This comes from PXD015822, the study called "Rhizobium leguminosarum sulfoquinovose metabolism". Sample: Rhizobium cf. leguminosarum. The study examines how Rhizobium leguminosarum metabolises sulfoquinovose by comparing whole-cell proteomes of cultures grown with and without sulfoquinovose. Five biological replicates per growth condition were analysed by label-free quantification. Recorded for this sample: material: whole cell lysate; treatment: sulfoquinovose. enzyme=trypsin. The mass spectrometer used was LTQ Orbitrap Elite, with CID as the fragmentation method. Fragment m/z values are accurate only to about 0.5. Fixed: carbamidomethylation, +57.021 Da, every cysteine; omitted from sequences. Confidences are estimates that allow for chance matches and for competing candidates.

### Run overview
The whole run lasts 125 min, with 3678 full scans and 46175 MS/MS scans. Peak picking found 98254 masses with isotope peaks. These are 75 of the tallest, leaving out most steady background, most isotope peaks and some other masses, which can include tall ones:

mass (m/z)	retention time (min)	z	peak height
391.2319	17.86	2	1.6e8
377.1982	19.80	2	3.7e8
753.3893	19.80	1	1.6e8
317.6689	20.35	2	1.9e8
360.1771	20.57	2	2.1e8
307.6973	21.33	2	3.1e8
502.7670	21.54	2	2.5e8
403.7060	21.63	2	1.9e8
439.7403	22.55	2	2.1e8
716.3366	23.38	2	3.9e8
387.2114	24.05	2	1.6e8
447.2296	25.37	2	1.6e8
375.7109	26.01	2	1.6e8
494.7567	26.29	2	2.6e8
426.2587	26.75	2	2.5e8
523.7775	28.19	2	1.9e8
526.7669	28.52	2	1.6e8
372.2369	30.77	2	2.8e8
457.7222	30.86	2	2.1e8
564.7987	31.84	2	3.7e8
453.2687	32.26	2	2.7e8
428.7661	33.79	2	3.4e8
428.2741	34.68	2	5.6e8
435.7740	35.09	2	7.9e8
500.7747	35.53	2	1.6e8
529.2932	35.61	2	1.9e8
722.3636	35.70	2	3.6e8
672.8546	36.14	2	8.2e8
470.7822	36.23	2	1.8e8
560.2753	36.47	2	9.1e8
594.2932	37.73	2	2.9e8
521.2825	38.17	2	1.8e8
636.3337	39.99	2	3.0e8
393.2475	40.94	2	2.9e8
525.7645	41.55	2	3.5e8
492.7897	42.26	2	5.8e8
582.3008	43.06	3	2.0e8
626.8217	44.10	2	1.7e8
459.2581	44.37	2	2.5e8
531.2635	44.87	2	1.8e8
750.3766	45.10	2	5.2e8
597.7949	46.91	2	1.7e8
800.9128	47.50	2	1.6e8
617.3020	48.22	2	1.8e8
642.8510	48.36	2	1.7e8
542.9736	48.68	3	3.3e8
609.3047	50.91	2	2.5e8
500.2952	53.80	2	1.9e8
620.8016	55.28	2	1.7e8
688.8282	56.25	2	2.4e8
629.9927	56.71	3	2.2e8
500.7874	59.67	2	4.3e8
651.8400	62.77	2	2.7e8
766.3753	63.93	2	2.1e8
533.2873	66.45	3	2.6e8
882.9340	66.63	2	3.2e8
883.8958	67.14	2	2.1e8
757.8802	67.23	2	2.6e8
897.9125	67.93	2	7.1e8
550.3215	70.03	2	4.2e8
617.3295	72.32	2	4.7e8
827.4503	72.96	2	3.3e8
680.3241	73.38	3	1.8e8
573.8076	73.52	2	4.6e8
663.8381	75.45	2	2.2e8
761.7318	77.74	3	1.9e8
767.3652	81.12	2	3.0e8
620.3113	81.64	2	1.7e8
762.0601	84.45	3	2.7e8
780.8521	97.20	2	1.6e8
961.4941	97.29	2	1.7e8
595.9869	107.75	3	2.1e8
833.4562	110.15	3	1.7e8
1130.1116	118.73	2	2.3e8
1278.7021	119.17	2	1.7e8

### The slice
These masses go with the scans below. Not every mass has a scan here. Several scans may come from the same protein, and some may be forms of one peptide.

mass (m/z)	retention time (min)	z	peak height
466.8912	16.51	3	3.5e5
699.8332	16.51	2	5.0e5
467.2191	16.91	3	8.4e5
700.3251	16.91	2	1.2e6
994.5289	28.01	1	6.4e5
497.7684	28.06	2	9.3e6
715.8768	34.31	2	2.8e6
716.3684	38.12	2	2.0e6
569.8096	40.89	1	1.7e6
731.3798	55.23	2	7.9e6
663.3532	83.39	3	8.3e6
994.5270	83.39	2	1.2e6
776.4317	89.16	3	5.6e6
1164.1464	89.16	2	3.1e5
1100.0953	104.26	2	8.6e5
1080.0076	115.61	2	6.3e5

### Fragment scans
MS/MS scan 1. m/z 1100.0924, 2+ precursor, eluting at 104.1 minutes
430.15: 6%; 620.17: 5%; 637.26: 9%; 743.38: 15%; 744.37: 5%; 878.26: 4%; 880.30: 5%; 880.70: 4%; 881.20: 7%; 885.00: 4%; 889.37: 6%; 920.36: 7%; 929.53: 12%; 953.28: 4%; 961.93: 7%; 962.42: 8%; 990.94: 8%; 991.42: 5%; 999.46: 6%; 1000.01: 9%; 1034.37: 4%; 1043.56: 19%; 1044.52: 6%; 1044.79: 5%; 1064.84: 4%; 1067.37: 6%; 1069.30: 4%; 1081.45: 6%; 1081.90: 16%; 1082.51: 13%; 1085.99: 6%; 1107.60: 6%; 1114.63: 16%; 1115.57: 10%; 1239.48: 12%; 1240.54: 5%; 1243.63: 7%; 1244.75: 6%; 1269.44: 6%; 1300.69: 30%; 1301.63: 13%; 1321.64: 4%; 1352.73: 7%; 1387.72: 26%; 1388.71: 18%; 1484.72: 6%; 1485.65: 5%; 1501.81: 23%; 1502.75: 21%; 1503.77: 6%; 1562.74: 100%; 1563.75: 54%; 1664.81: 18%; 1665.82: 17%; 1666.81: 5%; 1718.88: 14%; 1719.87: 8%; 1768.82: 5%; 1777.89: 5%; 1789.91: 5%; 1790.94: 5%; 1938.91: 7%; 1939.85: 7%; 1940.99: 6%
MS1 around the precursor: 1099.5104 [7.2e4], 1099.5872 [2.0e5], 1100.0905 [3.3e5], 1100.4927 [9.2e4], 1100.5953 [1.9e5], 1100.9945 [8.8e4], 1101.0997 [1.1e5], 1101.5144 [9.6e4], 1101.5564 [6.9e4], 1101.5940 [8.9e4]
Call: LPAQAGVPIIFLTTESDADLK
Conf.: 0.85
From: Response regulator (A4U53_05485, A0A179BGF6, Rhizobium leguminosarum)
Marked peaks: 878.26 is y8 | 1239.48 is y11 | 1352.73 is y12 | 1562.74 is y14 | 1718.88 is y16 | 1789.91 is y17 | 1043.56 is y20 2+ | 637.26 is b7 | 1107.60 is b11 | 1321.64 is b13 | 962.42 is y9-NH3 | 1240.54 is y11 13C | 1563.75 is y14 13C | 1719.87 is y16 13C | 1790.94 is y17 13C

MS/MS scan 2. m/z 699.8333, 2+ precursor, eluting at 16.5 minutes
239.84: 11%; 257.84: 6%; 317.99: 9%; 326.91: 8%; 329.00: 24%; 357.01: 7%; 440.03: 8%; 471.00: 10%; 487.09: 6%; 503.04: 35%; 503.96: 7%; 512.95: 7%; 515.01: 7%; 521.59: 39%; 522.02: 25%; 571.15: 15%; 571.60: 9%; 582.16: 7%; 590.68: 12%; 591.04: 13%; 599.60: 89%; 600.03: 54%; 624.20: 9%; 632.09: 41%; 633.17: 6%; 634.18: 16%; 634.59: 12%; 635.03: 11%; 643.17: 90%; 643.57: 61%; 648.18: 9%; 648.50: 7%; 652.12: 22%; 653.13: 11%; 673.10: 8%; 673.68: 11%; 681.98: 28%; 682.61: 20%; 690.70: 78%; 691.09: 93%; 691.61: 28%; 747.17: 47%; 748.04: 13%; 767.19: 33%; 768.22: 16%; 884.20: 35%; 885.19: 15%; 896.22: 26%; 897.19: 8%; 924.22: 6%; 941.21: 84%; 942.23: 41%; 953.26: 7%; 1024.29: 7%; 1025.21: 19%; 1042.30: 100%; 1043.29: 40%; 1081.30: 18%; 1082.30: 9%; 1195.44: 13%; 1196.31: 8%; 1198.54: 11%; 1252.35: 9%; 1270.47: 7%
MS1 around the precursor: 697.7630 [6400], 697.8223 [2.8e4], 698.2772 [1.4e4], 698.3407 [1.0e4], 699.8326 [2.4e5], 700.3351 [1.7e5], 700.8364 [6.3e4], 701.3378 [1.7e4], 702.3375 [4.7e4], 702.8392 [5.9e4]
Call: ISGVTGHDEGQNGK
Conf.: 0.99
From: Pyrophosphate--fructose 6-phosphate 1-phosphotransferase (pfp, A0A7Y2W6N2, Rhizobium laguerreae)
Marked peaks: 317.99 is y3 | 503.04 is y5 | 632.09 is y6 | 747.17 is y7 | 884.20 is y8 | 941.21 is y9 | 471.00 is y9 2+ | 1042.30 is y10 | 521.59 is y10 2+ | 571.15 is y11 2+ | 599.60 is y12 2+ | 643.17 is y13 2+ | 257.84 is b3 | 357.01 is b4 | 515.01 is b6 | 652.12 is b7 | 767.19 is b8 | 896.22 is b9 | 953.26 is b10 | 1081.30 is b11 | 1195.44 is b12 | 1252.35 is b13 | 924.22 is y9-NH3 | 1024.29 is y10-H2O | 1025.21 is y10-NH3 | 440.03 is b5-H2O | 634.18 is b7-H2O | 329.00 is a4 | 487.09 is a6 | 624.20 is a7 | 691.09 is precursor-H2O 2+ | 503.96 is y5 13C | 633.17 is y6 13C | 653.13 is b7 13C | 748.04 is y7 13C | 768.22 is b8 13C | 885.19 is y8 13C | 897.19 is b9 13C | 942.23 is y9 13C | 1043.29 is y10 13C | 1082.30 is b11 13C | 1196.31 is b12 13C

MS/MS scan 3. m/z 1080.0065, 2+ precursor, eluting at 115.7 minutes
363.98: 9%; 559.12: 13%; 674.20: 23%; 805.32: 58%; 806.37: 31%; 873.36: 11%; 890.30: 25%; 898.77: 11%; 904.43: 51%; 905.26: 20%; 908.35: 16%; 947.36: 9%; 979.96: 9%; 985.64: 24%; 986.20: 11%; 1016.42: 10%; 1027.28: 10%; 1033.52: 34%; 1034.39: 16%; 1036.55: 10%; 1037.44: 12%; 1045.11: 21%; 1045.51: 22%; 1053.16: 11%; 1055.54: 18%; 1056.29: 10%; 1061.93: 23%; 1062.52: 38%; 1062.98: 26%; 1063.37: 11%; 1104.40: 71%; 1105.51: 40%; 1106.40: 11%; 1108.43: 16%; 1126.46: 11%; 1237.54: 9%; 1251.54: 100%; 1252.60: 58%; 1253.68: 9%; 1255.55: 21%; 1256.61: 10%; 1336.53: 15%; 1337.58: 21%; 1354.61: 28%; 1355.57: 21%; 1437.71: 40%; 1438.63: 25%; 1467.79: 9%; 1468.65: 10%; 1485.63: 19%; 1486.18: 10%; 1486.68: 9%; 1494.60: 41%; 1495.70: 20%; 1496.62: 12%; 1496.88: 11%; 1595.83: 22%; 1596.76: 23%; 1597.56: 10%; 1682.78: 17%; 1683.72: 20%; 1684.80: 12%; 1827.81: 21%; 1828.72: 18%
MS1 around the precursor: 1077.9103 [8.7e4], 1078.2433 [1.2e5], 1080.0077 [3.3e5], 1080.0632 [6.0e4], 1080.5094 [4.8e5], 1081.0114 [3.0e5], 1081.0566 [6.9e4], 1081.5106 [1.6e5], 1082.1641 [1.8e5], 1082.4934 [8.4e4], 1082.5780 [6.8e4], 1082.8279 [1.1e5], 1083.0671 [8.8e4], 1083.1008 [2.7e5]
Call: TFDLSTGWFAEVMDNIGQK
Conf.: 0.99
From: Pyrophosphate--fructose 6-phosphate 1-phosphotransferase (pfp, A0A7Y2W6N2, Rhizobium laguerreae)
Marked peaks: 674.20 is y6 | 805.32 is y7 | 904.43 is y8 | 1033.52 is y9 | 1104.40 is y10 | 1251.54 is y11 | 1437.71 is y12 | 1494.60 is y13 | 1595.83 is y14 | 1682.78 is y15 | 908.35 is b8 | 1055.54 is b9 | 1126.46 is b10 | 1255.55 is b11 | 1354.61 is b12 | 1485.63 is b13 | 1827.81 is b16 | 1016.42 is y9-NH3 | 890.30 is b8-H2O | 1037.44 is b9-H2O | 1108.43 is b10-H2O | 1237.54 is b11-H2O | 1336.53 is b12-H2O | 806.37 is y7 13C | 905.26 is y8 13C | 1034.39 is y9 13C | 1105.51 is y10 13C | 1252.60 is y11 13C | 1256.61 is b11 13C | 1355.57 is b12 13C | 1438.63 is y12 13C | 1495.70 is y13 13C | 1596.76 is y14 13C | 1683.72 is y15 13C | 1828.72 is b16 13C

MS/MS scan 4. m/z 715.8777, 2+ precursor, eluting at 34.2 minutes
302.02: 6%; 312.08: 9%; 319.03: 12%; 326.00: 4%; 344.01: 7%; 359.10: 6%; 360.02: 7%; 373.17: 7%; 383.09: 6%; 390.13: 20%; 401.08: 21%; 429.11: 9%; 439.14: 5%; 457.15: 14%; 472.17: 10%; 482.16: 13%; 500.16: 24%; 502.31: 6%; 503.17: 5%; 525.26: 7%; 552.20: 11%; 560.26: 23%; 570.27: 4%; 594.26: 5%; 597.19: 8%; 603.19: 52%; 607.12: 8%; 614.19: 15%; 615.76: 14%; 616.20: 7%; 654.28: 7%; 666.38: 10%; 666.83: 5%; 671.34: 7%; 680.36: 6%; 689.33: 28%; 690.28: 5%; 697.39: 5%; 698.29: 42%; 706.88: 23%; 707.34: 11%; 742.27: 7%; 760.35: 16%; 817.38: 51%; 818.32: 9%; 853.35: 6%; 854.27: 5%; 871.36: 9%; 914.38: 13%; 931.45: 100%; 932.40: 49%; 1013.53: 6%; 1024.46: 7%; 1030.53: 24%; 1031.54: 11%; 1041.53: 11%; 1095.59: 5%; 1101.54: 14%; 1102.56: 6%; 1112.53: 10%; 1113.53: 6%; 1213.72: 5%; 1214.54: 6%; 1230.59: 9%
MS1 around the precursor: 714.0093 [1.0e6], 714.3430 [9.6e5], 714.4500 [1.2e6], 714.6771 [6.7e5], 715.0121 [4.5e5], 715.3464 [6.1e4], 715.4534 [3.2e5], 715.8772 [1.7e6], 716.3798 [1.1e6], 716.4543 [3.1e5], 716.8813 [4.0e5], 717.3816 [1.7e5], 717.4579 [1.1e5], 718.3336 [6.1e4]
Call: VTEAVNGAEGLATAK
Conf.: 0.99
From: Response regulator (A4U53_05485, A0A179BGF6, Rhizobium leguminosarum)
Marked peaks: 319.03 is y3 | 390.13 is y4 | 560.26 is y6 | 689.33 is y7 | 760.35 is y8 | 817.38 is y9 | 931.45 is y10 | 1030.53 is y11 | 1101.54 is y12 | 1230.59 is y13 | 615.76 is y13 2+ | 666.38 is y14 2+ | 401.08 is b4 | 500.16 is b5 | 614.19 is b6 | 742.27 is b8 | 871.36 is b9 | 1041.53 is b11 | 1112.53 is b12 | 914.38 is y10-NH3 | 457.15 is y10-H2O 2+ | 312.08 is b3-H2O | 383.09 is b4-H2O | 482.16 is b5-H2O | 597.19 is b6-NH3 | 654.28 is b7-NH3 | 853.35 is b9-H2O | 1024.46 is b11-NH3 | 1095.59 is b12-NH3 | 472.17 is a5 | 706.88 is precursor-H2O 2+ | 690.28 is y7 13C | 818.32 is y9 13C | 932.40 is y10 13C | 1031.54 is y11 13C | 1102.56 is y12 13C | 1113.53 is b12 13C

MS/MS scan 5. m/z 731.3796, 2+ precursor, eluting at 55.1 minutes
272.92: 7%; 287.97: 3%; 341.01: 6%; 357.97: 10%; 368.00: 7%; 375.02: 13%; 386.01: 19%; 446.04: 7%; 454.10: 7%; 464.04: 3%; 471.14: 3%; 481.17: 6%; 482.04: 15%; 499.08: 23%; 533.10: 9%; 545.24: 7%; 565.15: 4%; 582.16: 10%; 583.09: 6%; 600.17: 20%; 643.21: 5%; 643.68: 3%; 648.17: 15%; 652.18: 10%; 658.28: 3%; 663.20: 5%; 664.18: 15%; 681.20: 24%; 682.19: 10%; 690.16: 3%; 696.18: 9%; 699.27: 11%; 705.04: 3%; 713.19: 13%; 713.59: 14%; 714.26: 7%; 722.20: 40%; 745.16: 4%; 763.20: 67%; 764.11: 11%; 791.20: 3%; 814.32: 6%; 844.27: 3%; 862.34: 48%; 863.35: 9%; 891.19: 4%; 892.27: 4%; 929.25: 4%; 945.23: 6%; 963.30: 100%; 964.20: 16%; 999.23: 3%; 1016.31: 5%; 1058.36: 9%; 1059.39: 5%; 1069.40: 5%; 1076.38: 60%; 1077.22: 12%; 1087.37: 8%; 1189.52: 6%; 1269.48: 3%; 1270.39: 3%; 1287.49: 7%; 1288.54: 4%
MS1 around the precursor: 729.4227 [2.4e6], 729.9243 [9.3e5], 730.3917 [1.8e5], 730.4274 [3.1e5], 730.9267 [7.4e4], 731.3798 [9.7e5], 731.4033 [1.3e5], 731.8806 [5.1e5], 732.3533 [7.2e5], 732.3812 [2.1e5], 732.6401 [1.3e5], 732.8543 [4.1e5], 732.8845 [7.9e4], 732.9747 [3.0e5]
Call: SANILTVDDSASIR
Conf.: 0.99
From: Response regulator (A4U53_05485, A0A179BGF6, Rhizobium leguminosarum)
Marked peaks: 287.97 is y2 | 375.02 is y3 | 446.04 is y4 | 533.10 is y5 | 648.17 is y6 | 763.20 is y7 | 862.34 is y8 | 963.30 is y9 | 1076.38 is y10 | 1189.52 is y11 | 652.18 is y12 2+ | 272.92 is b3 | 386.01 is b4 | 499.08 is b5 | 600.17 is b6 | 699.27 is b7 | 814.32 is b8 | 929.25 is b9 | 1016.31 is b10 | 1087.37 is b11 | 1287.49 is b13 | 745.16 is y7-H2O | 844.27 is y8-H2O | 945.23 is y9-H2O | 1058.36 is y10-H2O | 368.00 is b4-H2O | 481.17 is b5-H2O | 582.16 is b6-H2O | 681.20 is b7-H2O | 999.23 is b10-NH3 | 1069.40 is b11-H2O | 1269.48 is b13-H2O | 1270.39 is b13-NH3 | 471.14 is a5 | 357.97 is a4 or y3-NH3 | 482.04 is b5-NH3 or y9 2+ | 722.20 is precursor-H2O 2+ | 764.11 is y7 13C | 863.35 is y8 13C | 964.20 is y9 13C | 1077.22 is y10 13C | 1288.54 is b13 13C

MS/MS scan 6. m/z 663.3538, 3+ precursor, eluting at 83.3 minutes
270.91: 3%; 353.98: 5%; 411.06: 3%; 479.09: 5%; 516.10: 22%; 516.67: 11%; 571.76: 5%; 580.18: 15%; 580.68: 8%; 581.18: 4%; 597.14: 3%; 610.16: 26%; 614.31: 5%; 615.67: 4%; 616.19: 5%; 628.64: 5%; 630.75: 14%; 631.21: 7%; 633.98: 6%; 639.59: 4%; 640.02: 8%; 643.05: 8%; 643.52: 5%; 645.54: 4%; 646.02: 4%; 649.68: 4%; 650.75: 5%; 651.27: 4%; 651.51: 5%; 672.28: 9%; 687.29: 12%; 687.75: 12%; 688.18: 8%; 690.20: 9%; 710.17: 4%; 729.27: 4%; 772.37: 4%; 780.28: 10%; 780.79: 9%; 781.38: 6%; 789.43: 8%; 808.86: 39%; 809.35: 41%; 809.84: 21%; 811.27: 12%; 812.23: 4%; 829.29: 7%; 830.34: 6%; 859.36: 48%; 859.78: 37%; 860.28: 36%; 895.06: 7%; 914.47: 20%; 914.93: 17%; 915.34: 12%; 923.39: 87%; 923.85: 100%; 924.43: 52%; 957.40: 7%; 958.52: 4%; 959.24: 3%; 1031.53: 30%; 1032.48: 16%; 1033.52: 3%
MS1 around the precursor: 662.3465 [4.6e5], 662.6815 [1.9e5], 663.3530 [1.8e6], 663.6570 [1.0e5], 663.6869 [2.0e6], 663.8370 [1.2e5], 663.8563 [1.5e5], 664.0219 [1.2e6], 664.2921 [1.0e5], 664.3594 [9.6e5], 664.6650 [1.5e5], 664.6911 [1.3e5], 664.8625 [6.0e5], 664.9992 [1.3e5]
Call: AAGATGWLTKPFDPESLVK
Conf.: 0.99
From: Response regulator (A4U53_05485, A0A179BGF6, Rhizobium leguminosarum)
Marked peaks: 672.28 is y6 | 1031.53 is y9 | 516.10 is y9 2+ | 580.18 is y10 2+ | 630.75 is y11 2+ | 687.29 is y12 2+ | 780.28 is y13 2+ | 809.35 is y14 2+ | 859.36 is y15 2+ | 895.06 is y16 2+ | 923.85 is y17 2+ | 959.24 is y18 2+ | 829.29 is b9 | 957.40 is b10 | 914.47 is y17-H2O 2+ | 958.52 is b10 13C | 1032.48 is y9 13C

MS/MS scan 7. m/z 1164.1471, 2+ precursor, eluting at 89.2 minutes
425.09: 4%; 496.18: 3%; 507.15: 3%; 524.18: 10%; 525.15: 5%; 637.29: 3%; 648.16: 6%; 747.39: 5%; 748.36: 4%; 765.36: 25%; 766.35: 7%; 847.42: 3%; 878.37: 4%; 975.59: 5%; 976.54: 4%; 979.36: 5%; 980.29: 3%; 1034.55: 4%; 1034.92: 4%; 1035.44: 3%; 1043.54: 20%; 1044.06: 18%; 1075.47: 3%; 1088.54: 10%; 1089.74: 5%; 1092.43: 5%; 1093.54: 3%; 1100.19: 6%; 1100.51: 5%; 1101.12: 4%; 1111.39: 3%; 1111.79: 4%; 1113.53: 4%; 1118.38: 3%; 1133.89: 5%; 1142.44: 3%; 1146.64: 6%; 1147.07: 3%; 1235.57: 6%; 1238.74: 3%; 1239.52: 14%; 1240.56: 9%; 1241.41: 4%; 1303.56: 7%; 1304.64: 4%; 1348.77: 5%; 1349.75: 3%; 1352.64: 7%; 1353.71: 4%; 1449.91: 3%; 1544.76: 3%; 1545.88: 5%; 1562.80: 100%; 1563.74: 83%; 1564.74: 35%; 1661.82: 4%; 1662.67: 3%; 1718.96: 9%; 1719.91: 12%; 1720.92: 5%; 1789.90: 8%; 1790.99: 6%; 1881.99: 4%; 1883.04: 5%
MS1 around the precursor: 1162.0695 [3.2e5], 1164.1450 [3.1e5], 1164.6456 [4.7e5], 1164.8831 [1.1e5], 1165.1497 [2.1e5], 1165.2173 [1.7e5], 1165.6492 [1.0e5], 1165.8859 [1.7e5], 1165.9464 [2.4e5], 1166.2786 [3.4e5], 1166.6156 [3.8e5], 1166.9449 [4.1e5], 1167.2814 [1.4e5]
Relative to scan 1, this peptide measures about 128.11 Da heavier. Shared peaks include that scan's y8, y11, y12, y14, y16, y17 and y20 2+. Shifted by that mass: scan 1's b7 to 765.36 (b8 here), b11 to 1235.57 (b12 here), b13 to 1449.91 (b14 here).
Call: KLPAQAGVPIIFLTTESDADLK
Conf.: 0.99
From: Response regulator (A4U53_05485, A0A179BGF6, Rhizobium leguminosarum)
Marked peaks: 648.16 is y6 | 878.37 is y8 | 979.36 is y9 | 1092.43 is y10 | 1239.52 is y11 | 1352.64 is y12 | 1562.80 is y14 | 1718.96 is y16 | 1789.90 is y17 | 1043.54 is y20 2+ | 1100.19 is y21 2+ | 765.36 is b8 | 975.59 is b10 | 1088.54 is b11 | 1235.57 is b12 | 1348.77 is b13 | 1449.91 is b14 | 1881.99 is b18 | 1075.47 is y10-NH3 | 1544.76 is y14-H2O | 747.39 is b8-H2O | 766.35 is b8 13C | 980.29 is y9 13C | 1093.54 is y10 13C | 1240.56 is y11 13C | 1349.75 is b13 13C | 1353.71 is y12 13C | 1563.74 is y14 13C | 1790.99 is y17 13C | 1883.04 is b18 13C

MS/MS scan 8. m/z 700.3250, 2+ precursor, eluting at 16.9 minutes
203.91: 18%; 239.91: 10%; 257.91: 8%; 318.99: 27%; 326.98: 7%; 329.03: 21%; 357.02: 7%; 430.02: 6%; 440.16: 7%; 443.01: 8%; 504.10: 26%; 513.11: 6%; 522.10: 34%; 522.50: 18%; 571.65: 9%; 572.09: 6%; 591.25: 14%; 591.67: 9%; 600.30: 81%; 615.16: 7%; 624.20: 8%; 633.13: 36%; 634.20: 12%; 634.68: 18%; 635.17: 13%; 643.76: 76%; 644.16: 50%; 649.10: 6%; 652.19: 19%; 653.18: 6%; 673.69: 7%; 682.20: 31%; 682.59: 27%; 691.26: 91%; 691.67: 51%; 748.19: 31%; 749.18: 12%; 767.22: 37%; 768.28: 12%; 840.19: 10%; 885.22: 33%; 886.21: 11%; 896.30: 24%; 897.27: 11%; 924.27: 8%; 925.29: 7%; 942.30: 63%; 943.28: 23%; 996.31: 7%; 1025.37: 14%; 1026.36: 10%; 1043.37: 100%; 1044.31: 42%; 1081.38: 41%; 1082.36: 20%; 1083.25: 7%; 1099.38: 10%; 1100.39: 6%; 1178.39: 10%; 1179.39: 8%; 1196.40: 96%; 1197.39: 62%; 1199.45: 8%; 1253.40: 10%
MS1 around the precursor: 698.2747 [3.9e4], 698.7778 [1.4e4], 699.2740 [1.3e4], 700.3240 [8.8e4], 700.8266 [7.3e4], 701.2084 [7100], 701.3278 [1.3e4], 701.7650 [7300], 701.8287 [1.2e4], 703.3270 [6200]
Compared with scan 2, the neutral mass is about 0.98 Da heavier. The peaks in common include scan 2's b3, b4, b7, b8, b9 and b11.
Call: ISGVTGHDEGQN[+0.9840]GK
Conf.: 0.98
From: Pyrophosphate--fructose 6-phosphate 1-phosphotransferase (pfp, A0A7Y2W6N2, Rhizobium laguerreae)
Marked peaks: 203.91 is y2 | 318.99 is y3 | 504.10 is y5 | 633.13 is y6 | 748.19 is y7 | 885.22 is y8 | 443.01 is y8 2+ | 942.30 is y9 | 1043.37 is y10 | 522.10 is y10 2+ | 571.65 is y11 2+ | 1199.45 is y12 | 600.30 is y12 2+ | 643.76 is y13 2+ | 257.91 is b3 | 357.02 is b4 | 652.19 is b7 | 767.22 is b8 | 896.30 is b9 | 1081.38 is b11 | 1196.40 is b12 | 1253.40 is b13 | 615.16 is y6-H2O | 924.27 is y9-H2O | 1025.37 is y10-H2O | 513.11 is y10-H2O 2+ | 591.25 is y12-H2O 2+ | 634.68 is y13-H2O 2+ | 239.91 is b3-H2O | 440.16 is b5-H2O | 1178.39 is b12-H2O | 329.03 is a4 | 624.20 is a7 | 691.26 is precursor-H2O 2+ | 653.18 is b7 13C | 749.18 is y7 13C | 768.28 is b8 13C | 886.21 is y8 13C | 897.27 is b9 13C | 943.28 is y9 13C | 1026.36 is y10-H2O 13C | 1044.31 is y10 13C | 1082.36 is b11 13C | 1197.39 is b12 13C

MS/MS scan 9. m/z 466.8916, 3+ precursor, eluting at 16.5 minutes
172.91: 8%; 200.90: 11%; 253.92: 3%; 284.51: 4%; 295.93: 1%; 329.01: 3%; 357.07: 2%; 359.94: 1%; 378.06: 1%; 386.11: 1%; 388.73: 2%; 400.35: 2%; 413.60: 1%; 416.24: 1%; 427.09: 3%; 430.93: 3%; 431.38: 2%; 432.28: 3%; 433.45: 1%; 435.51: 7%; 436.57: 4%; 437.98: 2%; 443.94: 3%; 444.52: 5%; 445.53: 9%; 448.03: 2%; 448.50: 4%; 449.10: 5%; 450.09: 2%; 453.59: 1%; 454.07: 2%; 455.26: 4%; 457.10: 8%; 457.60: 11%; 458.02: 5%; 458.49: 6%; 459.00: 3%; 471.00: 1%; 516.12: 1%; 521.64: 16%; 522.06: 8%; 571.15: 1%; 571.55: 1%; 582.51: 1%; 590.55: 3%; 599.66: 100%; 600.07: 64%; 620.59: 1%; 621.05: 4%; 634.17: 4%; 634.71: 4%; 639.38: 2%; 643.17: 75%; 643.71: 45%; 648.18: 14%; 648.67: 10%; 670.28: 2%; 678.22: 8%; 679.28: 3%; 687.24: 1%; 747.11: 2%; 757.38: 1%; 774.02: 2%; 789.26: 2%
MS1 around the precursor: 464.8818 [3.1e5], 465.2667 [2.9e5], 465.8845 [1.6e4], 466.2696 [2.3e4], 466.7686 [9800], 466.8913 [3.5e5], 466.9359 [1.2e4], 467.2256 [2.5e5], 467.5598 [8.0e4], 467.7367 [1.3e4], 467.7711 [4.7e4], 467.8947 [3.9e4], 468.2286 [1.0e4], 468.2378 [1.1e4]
The same neutral mass as scan 2, at another charge and at about the same time. Recurring here: scan 2's y10 2+, y12 2+ and y13 2+.
Call: ISGVTGHDEGQNGK
Conf.: 0.98
From: Pyrophosphate--fructose 6-phosphate 1-phosphotransferase (pfp, A0A7Y2W6N2, Rhizobium laguerreae)
Marked peaks: 521.64 is y10 2+ | 599.66 is y12 2+ | 643.17 is y13 2+ | 200.90 is b2 | 448.50 is b9 2+ | 172.91 is a2

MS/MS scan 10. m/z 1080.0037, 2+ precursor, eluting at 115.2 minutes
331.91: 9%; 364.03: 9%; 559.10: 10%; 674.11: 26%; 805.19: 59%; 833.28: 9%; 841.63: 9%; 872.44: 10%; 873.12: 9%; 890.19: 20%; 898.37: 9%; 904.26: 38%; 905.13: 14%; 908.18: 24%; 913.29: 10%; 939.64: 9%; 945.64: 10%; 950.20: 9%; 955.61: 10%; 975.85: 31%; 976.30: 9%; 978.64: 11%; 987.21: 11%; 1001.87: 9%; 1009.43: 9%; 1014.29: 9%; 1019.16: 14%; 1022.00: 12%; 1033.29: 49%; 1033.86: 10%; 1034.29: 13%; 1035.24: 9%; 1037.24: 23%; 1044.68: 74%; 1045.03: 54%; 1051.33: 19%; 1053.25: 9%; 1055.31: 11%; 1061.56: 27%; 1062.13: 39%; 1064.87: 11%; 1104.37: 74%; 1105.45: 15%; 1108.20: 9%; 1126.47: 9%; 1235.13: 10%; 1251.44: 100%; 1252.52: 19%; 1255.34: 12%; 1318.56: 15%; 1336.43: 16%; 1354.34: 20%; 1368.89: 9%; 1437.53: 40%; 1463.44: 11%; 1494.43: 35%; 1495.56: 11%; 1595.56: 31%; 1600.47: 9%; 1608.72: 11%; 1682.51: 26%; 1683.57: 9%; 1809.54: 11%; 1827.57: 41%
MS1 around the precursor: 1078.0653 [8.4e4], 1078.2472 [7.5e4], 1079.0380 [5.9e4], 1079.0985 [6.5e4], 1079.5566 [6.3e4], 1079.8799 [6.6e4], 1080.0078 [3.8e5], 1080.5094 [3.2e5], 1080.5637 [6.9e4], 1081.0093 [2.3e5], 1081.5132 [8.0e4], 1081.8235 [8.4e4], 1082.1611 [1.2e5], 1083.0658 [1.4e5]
Same precursor as scan 3. Shared peaks include that scan's y8, y9, y10, y11, y12, y13, y14 and y15.
Call: TFDLSTGWFAEVMDNIGQK
Conf.: 0.99
From: Pyrophosphate--fructose 6-phosphate 1-phosphotransferase (pfp, A0A7Y2W6N2, Rhizobium laguerreae)
Marked peaks: 331.91 is y3 | 559.10 is y5 | 674.11 is y6 | 805.19 is y7 | 904.26 is y8 | 1033.29 is y9 | 1104.37 is y10 | 1251.44 is y11 | 1437.53 is y12 | 1494.43 is y13 | 1595.56 is y14 | 1682.51 is y15 | 841.63 is y15 2+ | 898.37 is y16 2+ | 364.03 is b3 | 908.18 is b8 | 1055.31 is b9 | 1126.47 is b10 | 1255.34 is b11 | 1354.34 is b12 | 1600.47 is b14 | 1827.57 is b16 | 890.19 is b8-H2O | 1037.24 is b9-H2O | 1336.43 is b12-H2O | 1809.54 is b16-H2O | 905.13 is y8 13C | 1105.45 is y10 13C | 1252.52 is y11 13C | 1495.56 is y13 13C | 1683.57 is y15 13C

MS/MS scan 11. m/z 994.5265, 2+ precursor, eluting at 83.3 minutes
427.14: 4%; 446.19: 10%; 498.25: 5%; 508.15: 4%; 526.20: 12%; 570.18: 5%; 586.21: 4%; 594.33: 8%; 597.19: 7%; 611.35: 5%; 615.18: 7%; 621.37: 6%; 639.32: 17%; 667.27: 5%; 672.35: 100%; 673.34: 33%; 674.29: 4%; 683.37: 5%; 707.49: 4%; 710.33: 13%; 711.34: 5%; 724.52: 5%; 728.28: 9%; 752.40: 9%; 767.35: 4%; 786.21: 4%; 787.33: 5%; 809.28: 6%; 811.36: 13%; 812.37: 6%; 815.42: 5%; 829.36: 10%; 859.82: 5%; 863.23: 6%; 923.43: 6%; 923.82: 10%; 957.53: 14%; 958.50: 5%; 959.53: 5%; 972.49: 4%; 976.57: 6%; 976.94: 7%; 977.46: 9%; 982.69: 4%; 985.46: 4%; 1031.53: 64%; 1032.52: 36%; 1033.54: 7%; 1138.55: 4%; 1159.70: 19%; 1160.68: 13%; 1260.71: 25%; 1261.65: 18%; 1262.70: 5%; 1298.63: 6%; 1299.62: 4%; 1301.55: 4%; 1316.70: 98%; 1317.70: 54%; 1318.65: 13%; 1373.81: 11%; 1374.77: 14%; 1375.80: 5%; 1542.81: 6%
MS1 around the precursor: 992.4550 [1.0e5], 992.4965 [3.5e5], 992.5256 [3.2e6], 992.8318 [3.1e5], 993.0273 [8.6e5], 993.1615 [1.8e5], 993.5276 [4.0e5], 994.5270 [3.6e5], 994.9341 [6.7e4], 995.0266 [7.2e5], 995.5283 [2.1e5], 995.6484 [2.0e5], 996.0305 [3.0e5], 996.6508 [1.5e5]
Same neutral mass as scan 6, in a different charge state and at about the same time. Recurring here: scan 6's b9, b10, y6, y9 and y17 2+.
Call: AAGATGWLTKPFDPESLVK
Conf.: 0.99
From: Response regulator (A4U53_05485, A0A179BGF6, Rhizobium leguminosarum)
Marked peaks: 446.19 is y4 | 672.35 is y6 | 787.33 is y7 | 1031.53 is y9 | 1159.70 is y10 | 1260.71 is y11 | 1373.81 is y12 | 923.82 is y17 2+ | 615.18 is b7 | 728.28 is b8 | 829.36 is b9 | 957.53 is b10 | 1316.70 is b13 | 597.19 is b7-H2O | 710.33 is b8-H2O | 811.36 is b9-H2O | 1298.63 is b13-H2O | 673.34 is y6 13C | 812.37 is b9-H2O 13C | 958.50 is b10 13C | 1032.52 is y9 13C | 1160.68 is y10 13C | 1261.65 is y11 13C | 1317.70 is b13 13C

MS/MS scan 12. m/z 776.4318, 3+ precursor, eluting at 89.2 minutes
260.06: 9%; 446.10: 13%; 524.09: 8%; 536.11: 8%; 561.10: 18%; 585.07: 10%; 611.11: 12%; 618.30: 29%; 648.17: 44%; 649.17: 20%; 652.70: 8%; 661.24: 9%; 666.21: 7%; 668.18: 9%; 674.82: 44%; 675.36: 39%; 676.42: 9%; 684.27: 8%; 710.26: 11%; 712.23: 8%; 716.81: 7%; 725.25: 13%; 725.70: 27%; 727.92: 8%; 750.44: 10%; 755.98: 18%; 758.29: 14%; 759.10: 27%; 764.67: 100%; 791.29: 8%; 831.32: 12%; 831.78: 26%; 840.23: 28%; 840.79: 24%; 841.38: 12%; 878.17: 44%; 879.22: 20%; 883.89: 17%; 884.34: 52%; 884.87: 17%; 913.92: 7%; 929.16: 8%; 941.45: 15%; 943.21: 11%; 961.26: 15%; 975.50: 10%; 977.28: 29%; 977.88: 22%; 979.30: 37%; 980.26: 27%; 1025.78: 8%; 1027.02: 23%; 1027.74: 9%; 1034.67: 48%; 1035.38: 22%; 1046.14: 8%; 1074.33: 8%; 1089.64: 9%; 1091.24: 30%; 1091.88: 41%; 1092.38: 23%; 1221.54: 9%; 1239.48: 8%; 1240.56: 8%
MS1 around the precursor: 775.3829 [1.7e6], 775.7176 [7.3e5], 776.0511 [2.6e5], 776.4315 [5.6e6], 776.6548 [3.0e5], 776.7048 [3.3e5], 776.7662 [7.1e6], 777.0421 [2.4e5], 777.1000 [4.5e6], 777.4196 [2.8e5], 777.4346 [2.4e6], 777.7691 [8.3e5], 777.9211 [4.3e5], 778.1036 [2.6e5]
The same neutral mass as scan 7, in a different charge state and at about the same time. Recurring here: scan 7's b10, y6, y8, y9 and y11.
Call: KLPAQAGVPIIFLTTESDADLK
Conf.: 0.99
From: Response regulator (A4U53_05485, A0A179BGF6, Rhizobium leguminosarum)
Marked peaks: 260.06 is y2 | 446.10 is y4 | 561.10 is y5 | 648.17 is y6 | 878.17 is y8 | 979.30 is y9 | 1239.48 is y11 | 666.21 is b7 | 975.50 is b10 | 618.30 is b12 2+ | 674.82 is b13 2+ | 725.70 is b14 2+ | 840.23 is b16 2+ | 884.34 is b17 2+ | 941.45 is b18 2+ | 977.28 is b19 2+ | 1034.67 is b20 2+ | 1091.24 is b21 2+ | 961.26 is y9-H2O | 1074.33 is y10-H2O | 831.32 is y15 2+ or b16-H2O 2+ | 649.17 is y6 13C | 879.22 is y8 13C | 980.26 is y9 13C

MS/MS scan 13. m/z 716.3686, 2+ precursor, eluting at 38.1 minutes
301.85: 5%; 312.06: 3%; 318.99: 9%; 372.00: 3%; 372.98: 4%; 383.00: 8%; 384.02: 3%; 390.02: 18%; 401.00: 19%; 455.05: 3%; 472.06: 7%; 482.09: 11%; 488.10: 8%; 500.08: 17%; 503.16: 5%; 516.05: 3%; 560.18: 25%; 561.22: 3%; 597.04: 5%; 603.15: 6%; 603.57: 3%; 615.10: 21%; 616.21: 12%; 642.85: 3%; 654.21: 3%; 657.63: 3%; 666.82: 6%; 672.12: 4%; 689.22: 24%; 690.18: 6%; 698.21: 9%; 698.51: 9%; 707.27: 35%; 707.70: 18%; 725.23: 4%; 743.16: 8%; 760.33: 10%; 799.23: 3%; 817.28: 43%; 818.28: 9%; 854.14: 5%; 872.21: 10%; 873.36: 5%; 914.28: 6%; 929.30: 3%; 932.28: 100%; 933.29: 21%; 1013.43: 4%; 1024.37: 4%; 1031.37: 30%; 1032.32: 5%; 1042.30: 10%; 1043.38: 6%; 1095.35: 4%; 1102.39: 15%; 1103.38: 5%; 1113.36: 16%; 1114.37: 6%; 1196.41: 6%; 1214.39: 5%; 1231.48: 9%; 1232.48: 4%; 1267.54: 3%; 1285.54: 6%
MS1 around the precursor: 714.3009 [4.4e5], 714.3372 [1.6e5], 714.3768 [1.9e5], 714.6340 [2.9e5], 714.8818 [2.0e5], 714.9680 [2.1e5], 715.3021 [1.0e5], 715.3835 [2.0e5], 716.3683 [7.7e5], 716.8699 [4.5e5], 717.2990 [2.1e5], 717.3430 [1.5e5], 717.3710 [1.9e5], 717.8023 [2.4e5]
Compared with scan 4, the neutral mass is about 0.98 Da heavier. Recurring here: scan 4's b5, y3, y4, y6, y7, y8, y9 and y14 2+.
Call: VTEAVN[+0.9840]GAEGLATAK
Conf.: 0.99
From: Response regulator (A4U53_05485, A0A179BGF6, Rhizobium leguminosarum)
Marked peaks: 318.99 is y3 | 390.02 is y4 | 503.16 is y5 | 560.18 is y6 | 689.22 is y7 | 760.33 is y8 | 817.28 is y9 | 932.28 is y10 | 1031.37 is y11 | 516.05 is y11 2+ | 1102.39 is y12 | 1231.48 is y13 | 666.82 is y14 2+ | 401.00 is b4 | 500.08 is b5 | 615.10 is b6 | 672.12 is b7 | 743.16 is b8 | 872.21 is b9 | 929.30 is b10 | 1042.30 is b11 | 1113.36 is b12 | 1285.54 is b14 | 799.23 is y9-H2O | 914.28 is y10-H2O | 1013.43 is y11-H2O | 312.06 is b3-H2O | 383.00 is b4-H2O | 482.09 is b5-H2O | 597.04 is b6-H2O | 654.21 is b7-H2O | 725.23 is b8-H2O | 854.14 is b9-H2O | 1024.37 is b11-H2O | 1095.35 is b12-H2O | 1196.41 is b13-H2O | 1267.54 is b14-H2O | 472.06 is a5 | 707.27 is precursor-H2O 2+ | 561.22 is y6 13C | 690.18 is y7 13C | 818.28 is y9 13C | 873.36 is b9 13C | 933.29 is y10 13C | 1032.32 is y11 13C | 1043.38 is b11 13C | 1103.38 is y12 13C | 1114.37 is b12 13C | 1232.48 is y13 13C

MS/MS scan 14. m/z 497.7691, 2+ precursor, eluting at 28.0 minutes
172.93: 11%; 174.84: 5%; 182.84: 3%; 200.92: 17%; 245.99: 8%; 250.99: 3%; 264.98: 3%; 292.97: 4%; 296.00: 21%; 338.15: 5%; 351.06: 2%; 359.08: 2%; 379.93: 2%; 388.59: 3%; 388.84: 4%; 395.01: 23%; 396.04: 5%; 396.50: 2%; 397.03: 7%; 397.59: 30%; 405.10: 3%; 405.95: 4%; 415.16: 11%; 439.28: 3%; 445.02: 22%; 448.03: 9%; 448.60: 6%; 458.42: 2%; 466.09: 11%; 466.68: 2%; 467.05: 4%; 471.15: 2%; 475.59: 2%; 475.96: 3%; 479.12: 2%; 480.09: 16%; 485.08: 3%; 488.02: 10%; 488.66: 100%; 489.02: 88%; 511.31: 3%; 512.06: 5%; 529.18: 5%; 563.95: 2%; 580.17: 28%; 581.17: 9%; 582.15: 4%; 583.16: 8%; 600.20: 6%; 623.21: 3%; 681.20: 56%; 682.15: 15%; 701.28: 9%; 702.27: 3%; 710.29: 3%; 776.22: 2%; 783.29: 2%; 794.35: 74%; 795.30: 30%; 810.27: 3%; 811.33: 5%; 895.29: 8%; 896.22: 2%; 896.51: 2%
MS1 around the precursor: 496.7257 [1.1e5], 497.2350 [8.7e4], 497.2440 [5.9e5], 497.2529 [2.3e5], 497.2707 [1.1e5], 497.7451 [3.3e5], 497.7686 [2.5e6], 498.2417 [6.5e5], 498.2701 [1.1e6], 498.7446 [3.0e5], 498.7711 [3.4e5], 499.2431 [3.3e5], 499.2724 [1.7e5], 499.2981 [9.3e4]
Call: VTLTNAGYR
Conf.: 0.99
From: Response regulator (A4U53_05485, A0A179BGF6, Rhizobium leguminosarum)
Marked peaks: 338.15 is y2 | 395.01 is y3 | 466.09 is y4 | 580.17 is y5 | 681.20 is y6 | 794.35 is y7 | 397.59 is y7 2+ | 895.29 is y8 | 200.92 is b2 | 415.16 is b4 | 529.18 is b5 | 600.20 is b6 | 776.22 is y7-H2O | 296.00 is b3-H2O | 397.03 is b4-H2O | 512.06 is b5-NH3 | 583.16 is b6-NH3 | 172.93 is a2 | 448.03 is y8 2+ or y4-H2O | 488.66 is precursor-H2O 2+ | 396.04 is y3 13C | 581.17 is y5 13C | 682.15 is y6 13C | 795.30 is y7 13C | 896.22 is y8 13C

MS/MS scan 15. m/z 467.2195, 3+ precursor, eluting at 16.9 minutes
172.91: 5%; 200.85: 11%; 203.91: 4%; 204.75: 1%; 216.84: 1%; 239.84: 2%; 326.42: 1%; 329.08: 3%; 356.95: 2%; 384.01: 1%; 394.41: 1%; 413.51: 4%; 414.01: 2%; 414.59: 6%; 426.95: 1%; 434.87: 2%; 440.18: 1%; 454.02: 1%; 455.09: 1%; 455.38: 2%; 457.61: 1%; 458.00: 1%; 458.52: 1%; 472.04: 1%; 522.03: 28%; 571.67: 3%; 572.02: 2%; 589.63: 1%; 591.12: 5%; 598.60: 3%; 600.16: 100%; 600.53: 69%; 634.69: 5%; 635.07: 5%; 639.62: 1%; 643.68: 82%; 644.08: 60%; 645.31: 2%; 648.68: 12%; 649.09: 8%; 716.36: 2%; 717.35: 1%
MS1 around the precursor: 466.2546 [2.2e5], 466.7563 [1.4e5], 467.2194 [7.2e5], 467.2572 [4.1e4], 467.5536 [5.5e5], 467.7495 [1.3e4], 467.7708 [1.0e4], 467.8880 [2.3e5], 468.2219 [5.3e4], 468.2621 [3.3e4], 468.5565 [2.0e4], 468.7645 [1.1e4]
The same neutral mass as scan 8, at another charge and at about the same time. Shared peaks include scan 8's y2, y10 2+, y11 2+, y12 2+ and y13 2+.
Call: ISGVTGHDEGQN[+0.9840]GK
Conf.: 0.90
From: Pyrophosphate--fructose 6-phosphate 1-phosphotransferase (pfp, A0A7Y2W6N2, Rhizobium laguerreae)
Marked peaks: 203.91 is y2 | 522.03 is y10 2+ | 571.67 is y11 2+ | 600.16 is y12 2+ | 643.68 is y13 2+ | 200.85 is b2 | 598.60 is b12 2+ | 591.12 is y12-H2O 2+ | 634.69 is y13-H2O 2+ | 172.91 is a2 | 329.08 is a4

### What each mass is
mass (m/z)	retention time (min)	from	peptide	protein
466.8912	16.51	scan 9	ISGVTGHDEGQNGK	pfp
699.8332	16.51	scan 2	ISGVTGHDEGQNGK	pfp
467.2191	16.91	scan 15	ISGVTGHDEGQN[+0.9840]GK	pfp
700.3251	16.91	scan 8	ISGVTGHDEGQN[+0.9840]GK	pfp
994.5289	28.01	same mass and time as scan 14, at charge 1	VTLTNAGYR	Response regulator (A0A179BGF6)
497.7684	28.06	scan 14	VTLTNAGYR	Response regulator (A0A179BGF6)
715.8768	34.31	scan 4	VTEAVNGAEGLATAK	Response regulator (A0A179BGF6)
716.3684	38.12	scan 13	VTEAVN[+0.9840]GAEGLATAK	Response regulator (A0A179BGF6)
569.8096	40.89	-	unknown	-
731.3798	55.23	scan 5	SANILTVDDSASIR	Response regulator (A0A179BGF6)
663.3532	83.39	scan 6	AAGATGWLTKPFDPESLVK	Response regulator (A0A179BGF6)
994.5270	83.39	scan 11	AAGATGWLTKPFDPESLVK	Response regulator (A0A179BGF6)
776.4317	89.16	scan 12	KLPAQAGVPIIFLTTESDADLK	Response regulator (A0A179BGF6)
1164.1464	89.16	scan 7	KLPAQAGVPIIFLTTESDADLK	Response regulator (A0A179BGF6)
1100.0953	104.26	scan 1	LPAQAGVPIIFLTTESDADLK	Response regulator (A0A179BGF6)
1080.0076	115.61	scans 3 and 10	TFDLSTGWFAEVMDNIGQK	pfp

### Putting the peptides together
- Scans 1, 4, 5, 6, 7, 11, 12, 13 and 14: 6 peptides of Response regulator (A4U53_05485, A0A179BGF6, Rhizobium leguminosarum). These scans cover residues 2-15, 20-43, 70-91 and 96-114 of its 122 residues.
- Scans 2, 3, 8, 9, 10 and 15: 2 peptides of Pyrophosphate--fructose 6-phosphate 1-phosphotransferase (pfp, A0A7Y2W6N2, Rhizobium laguerreae). These scans cover residues 354-367 and 381-399 of its 403 residues.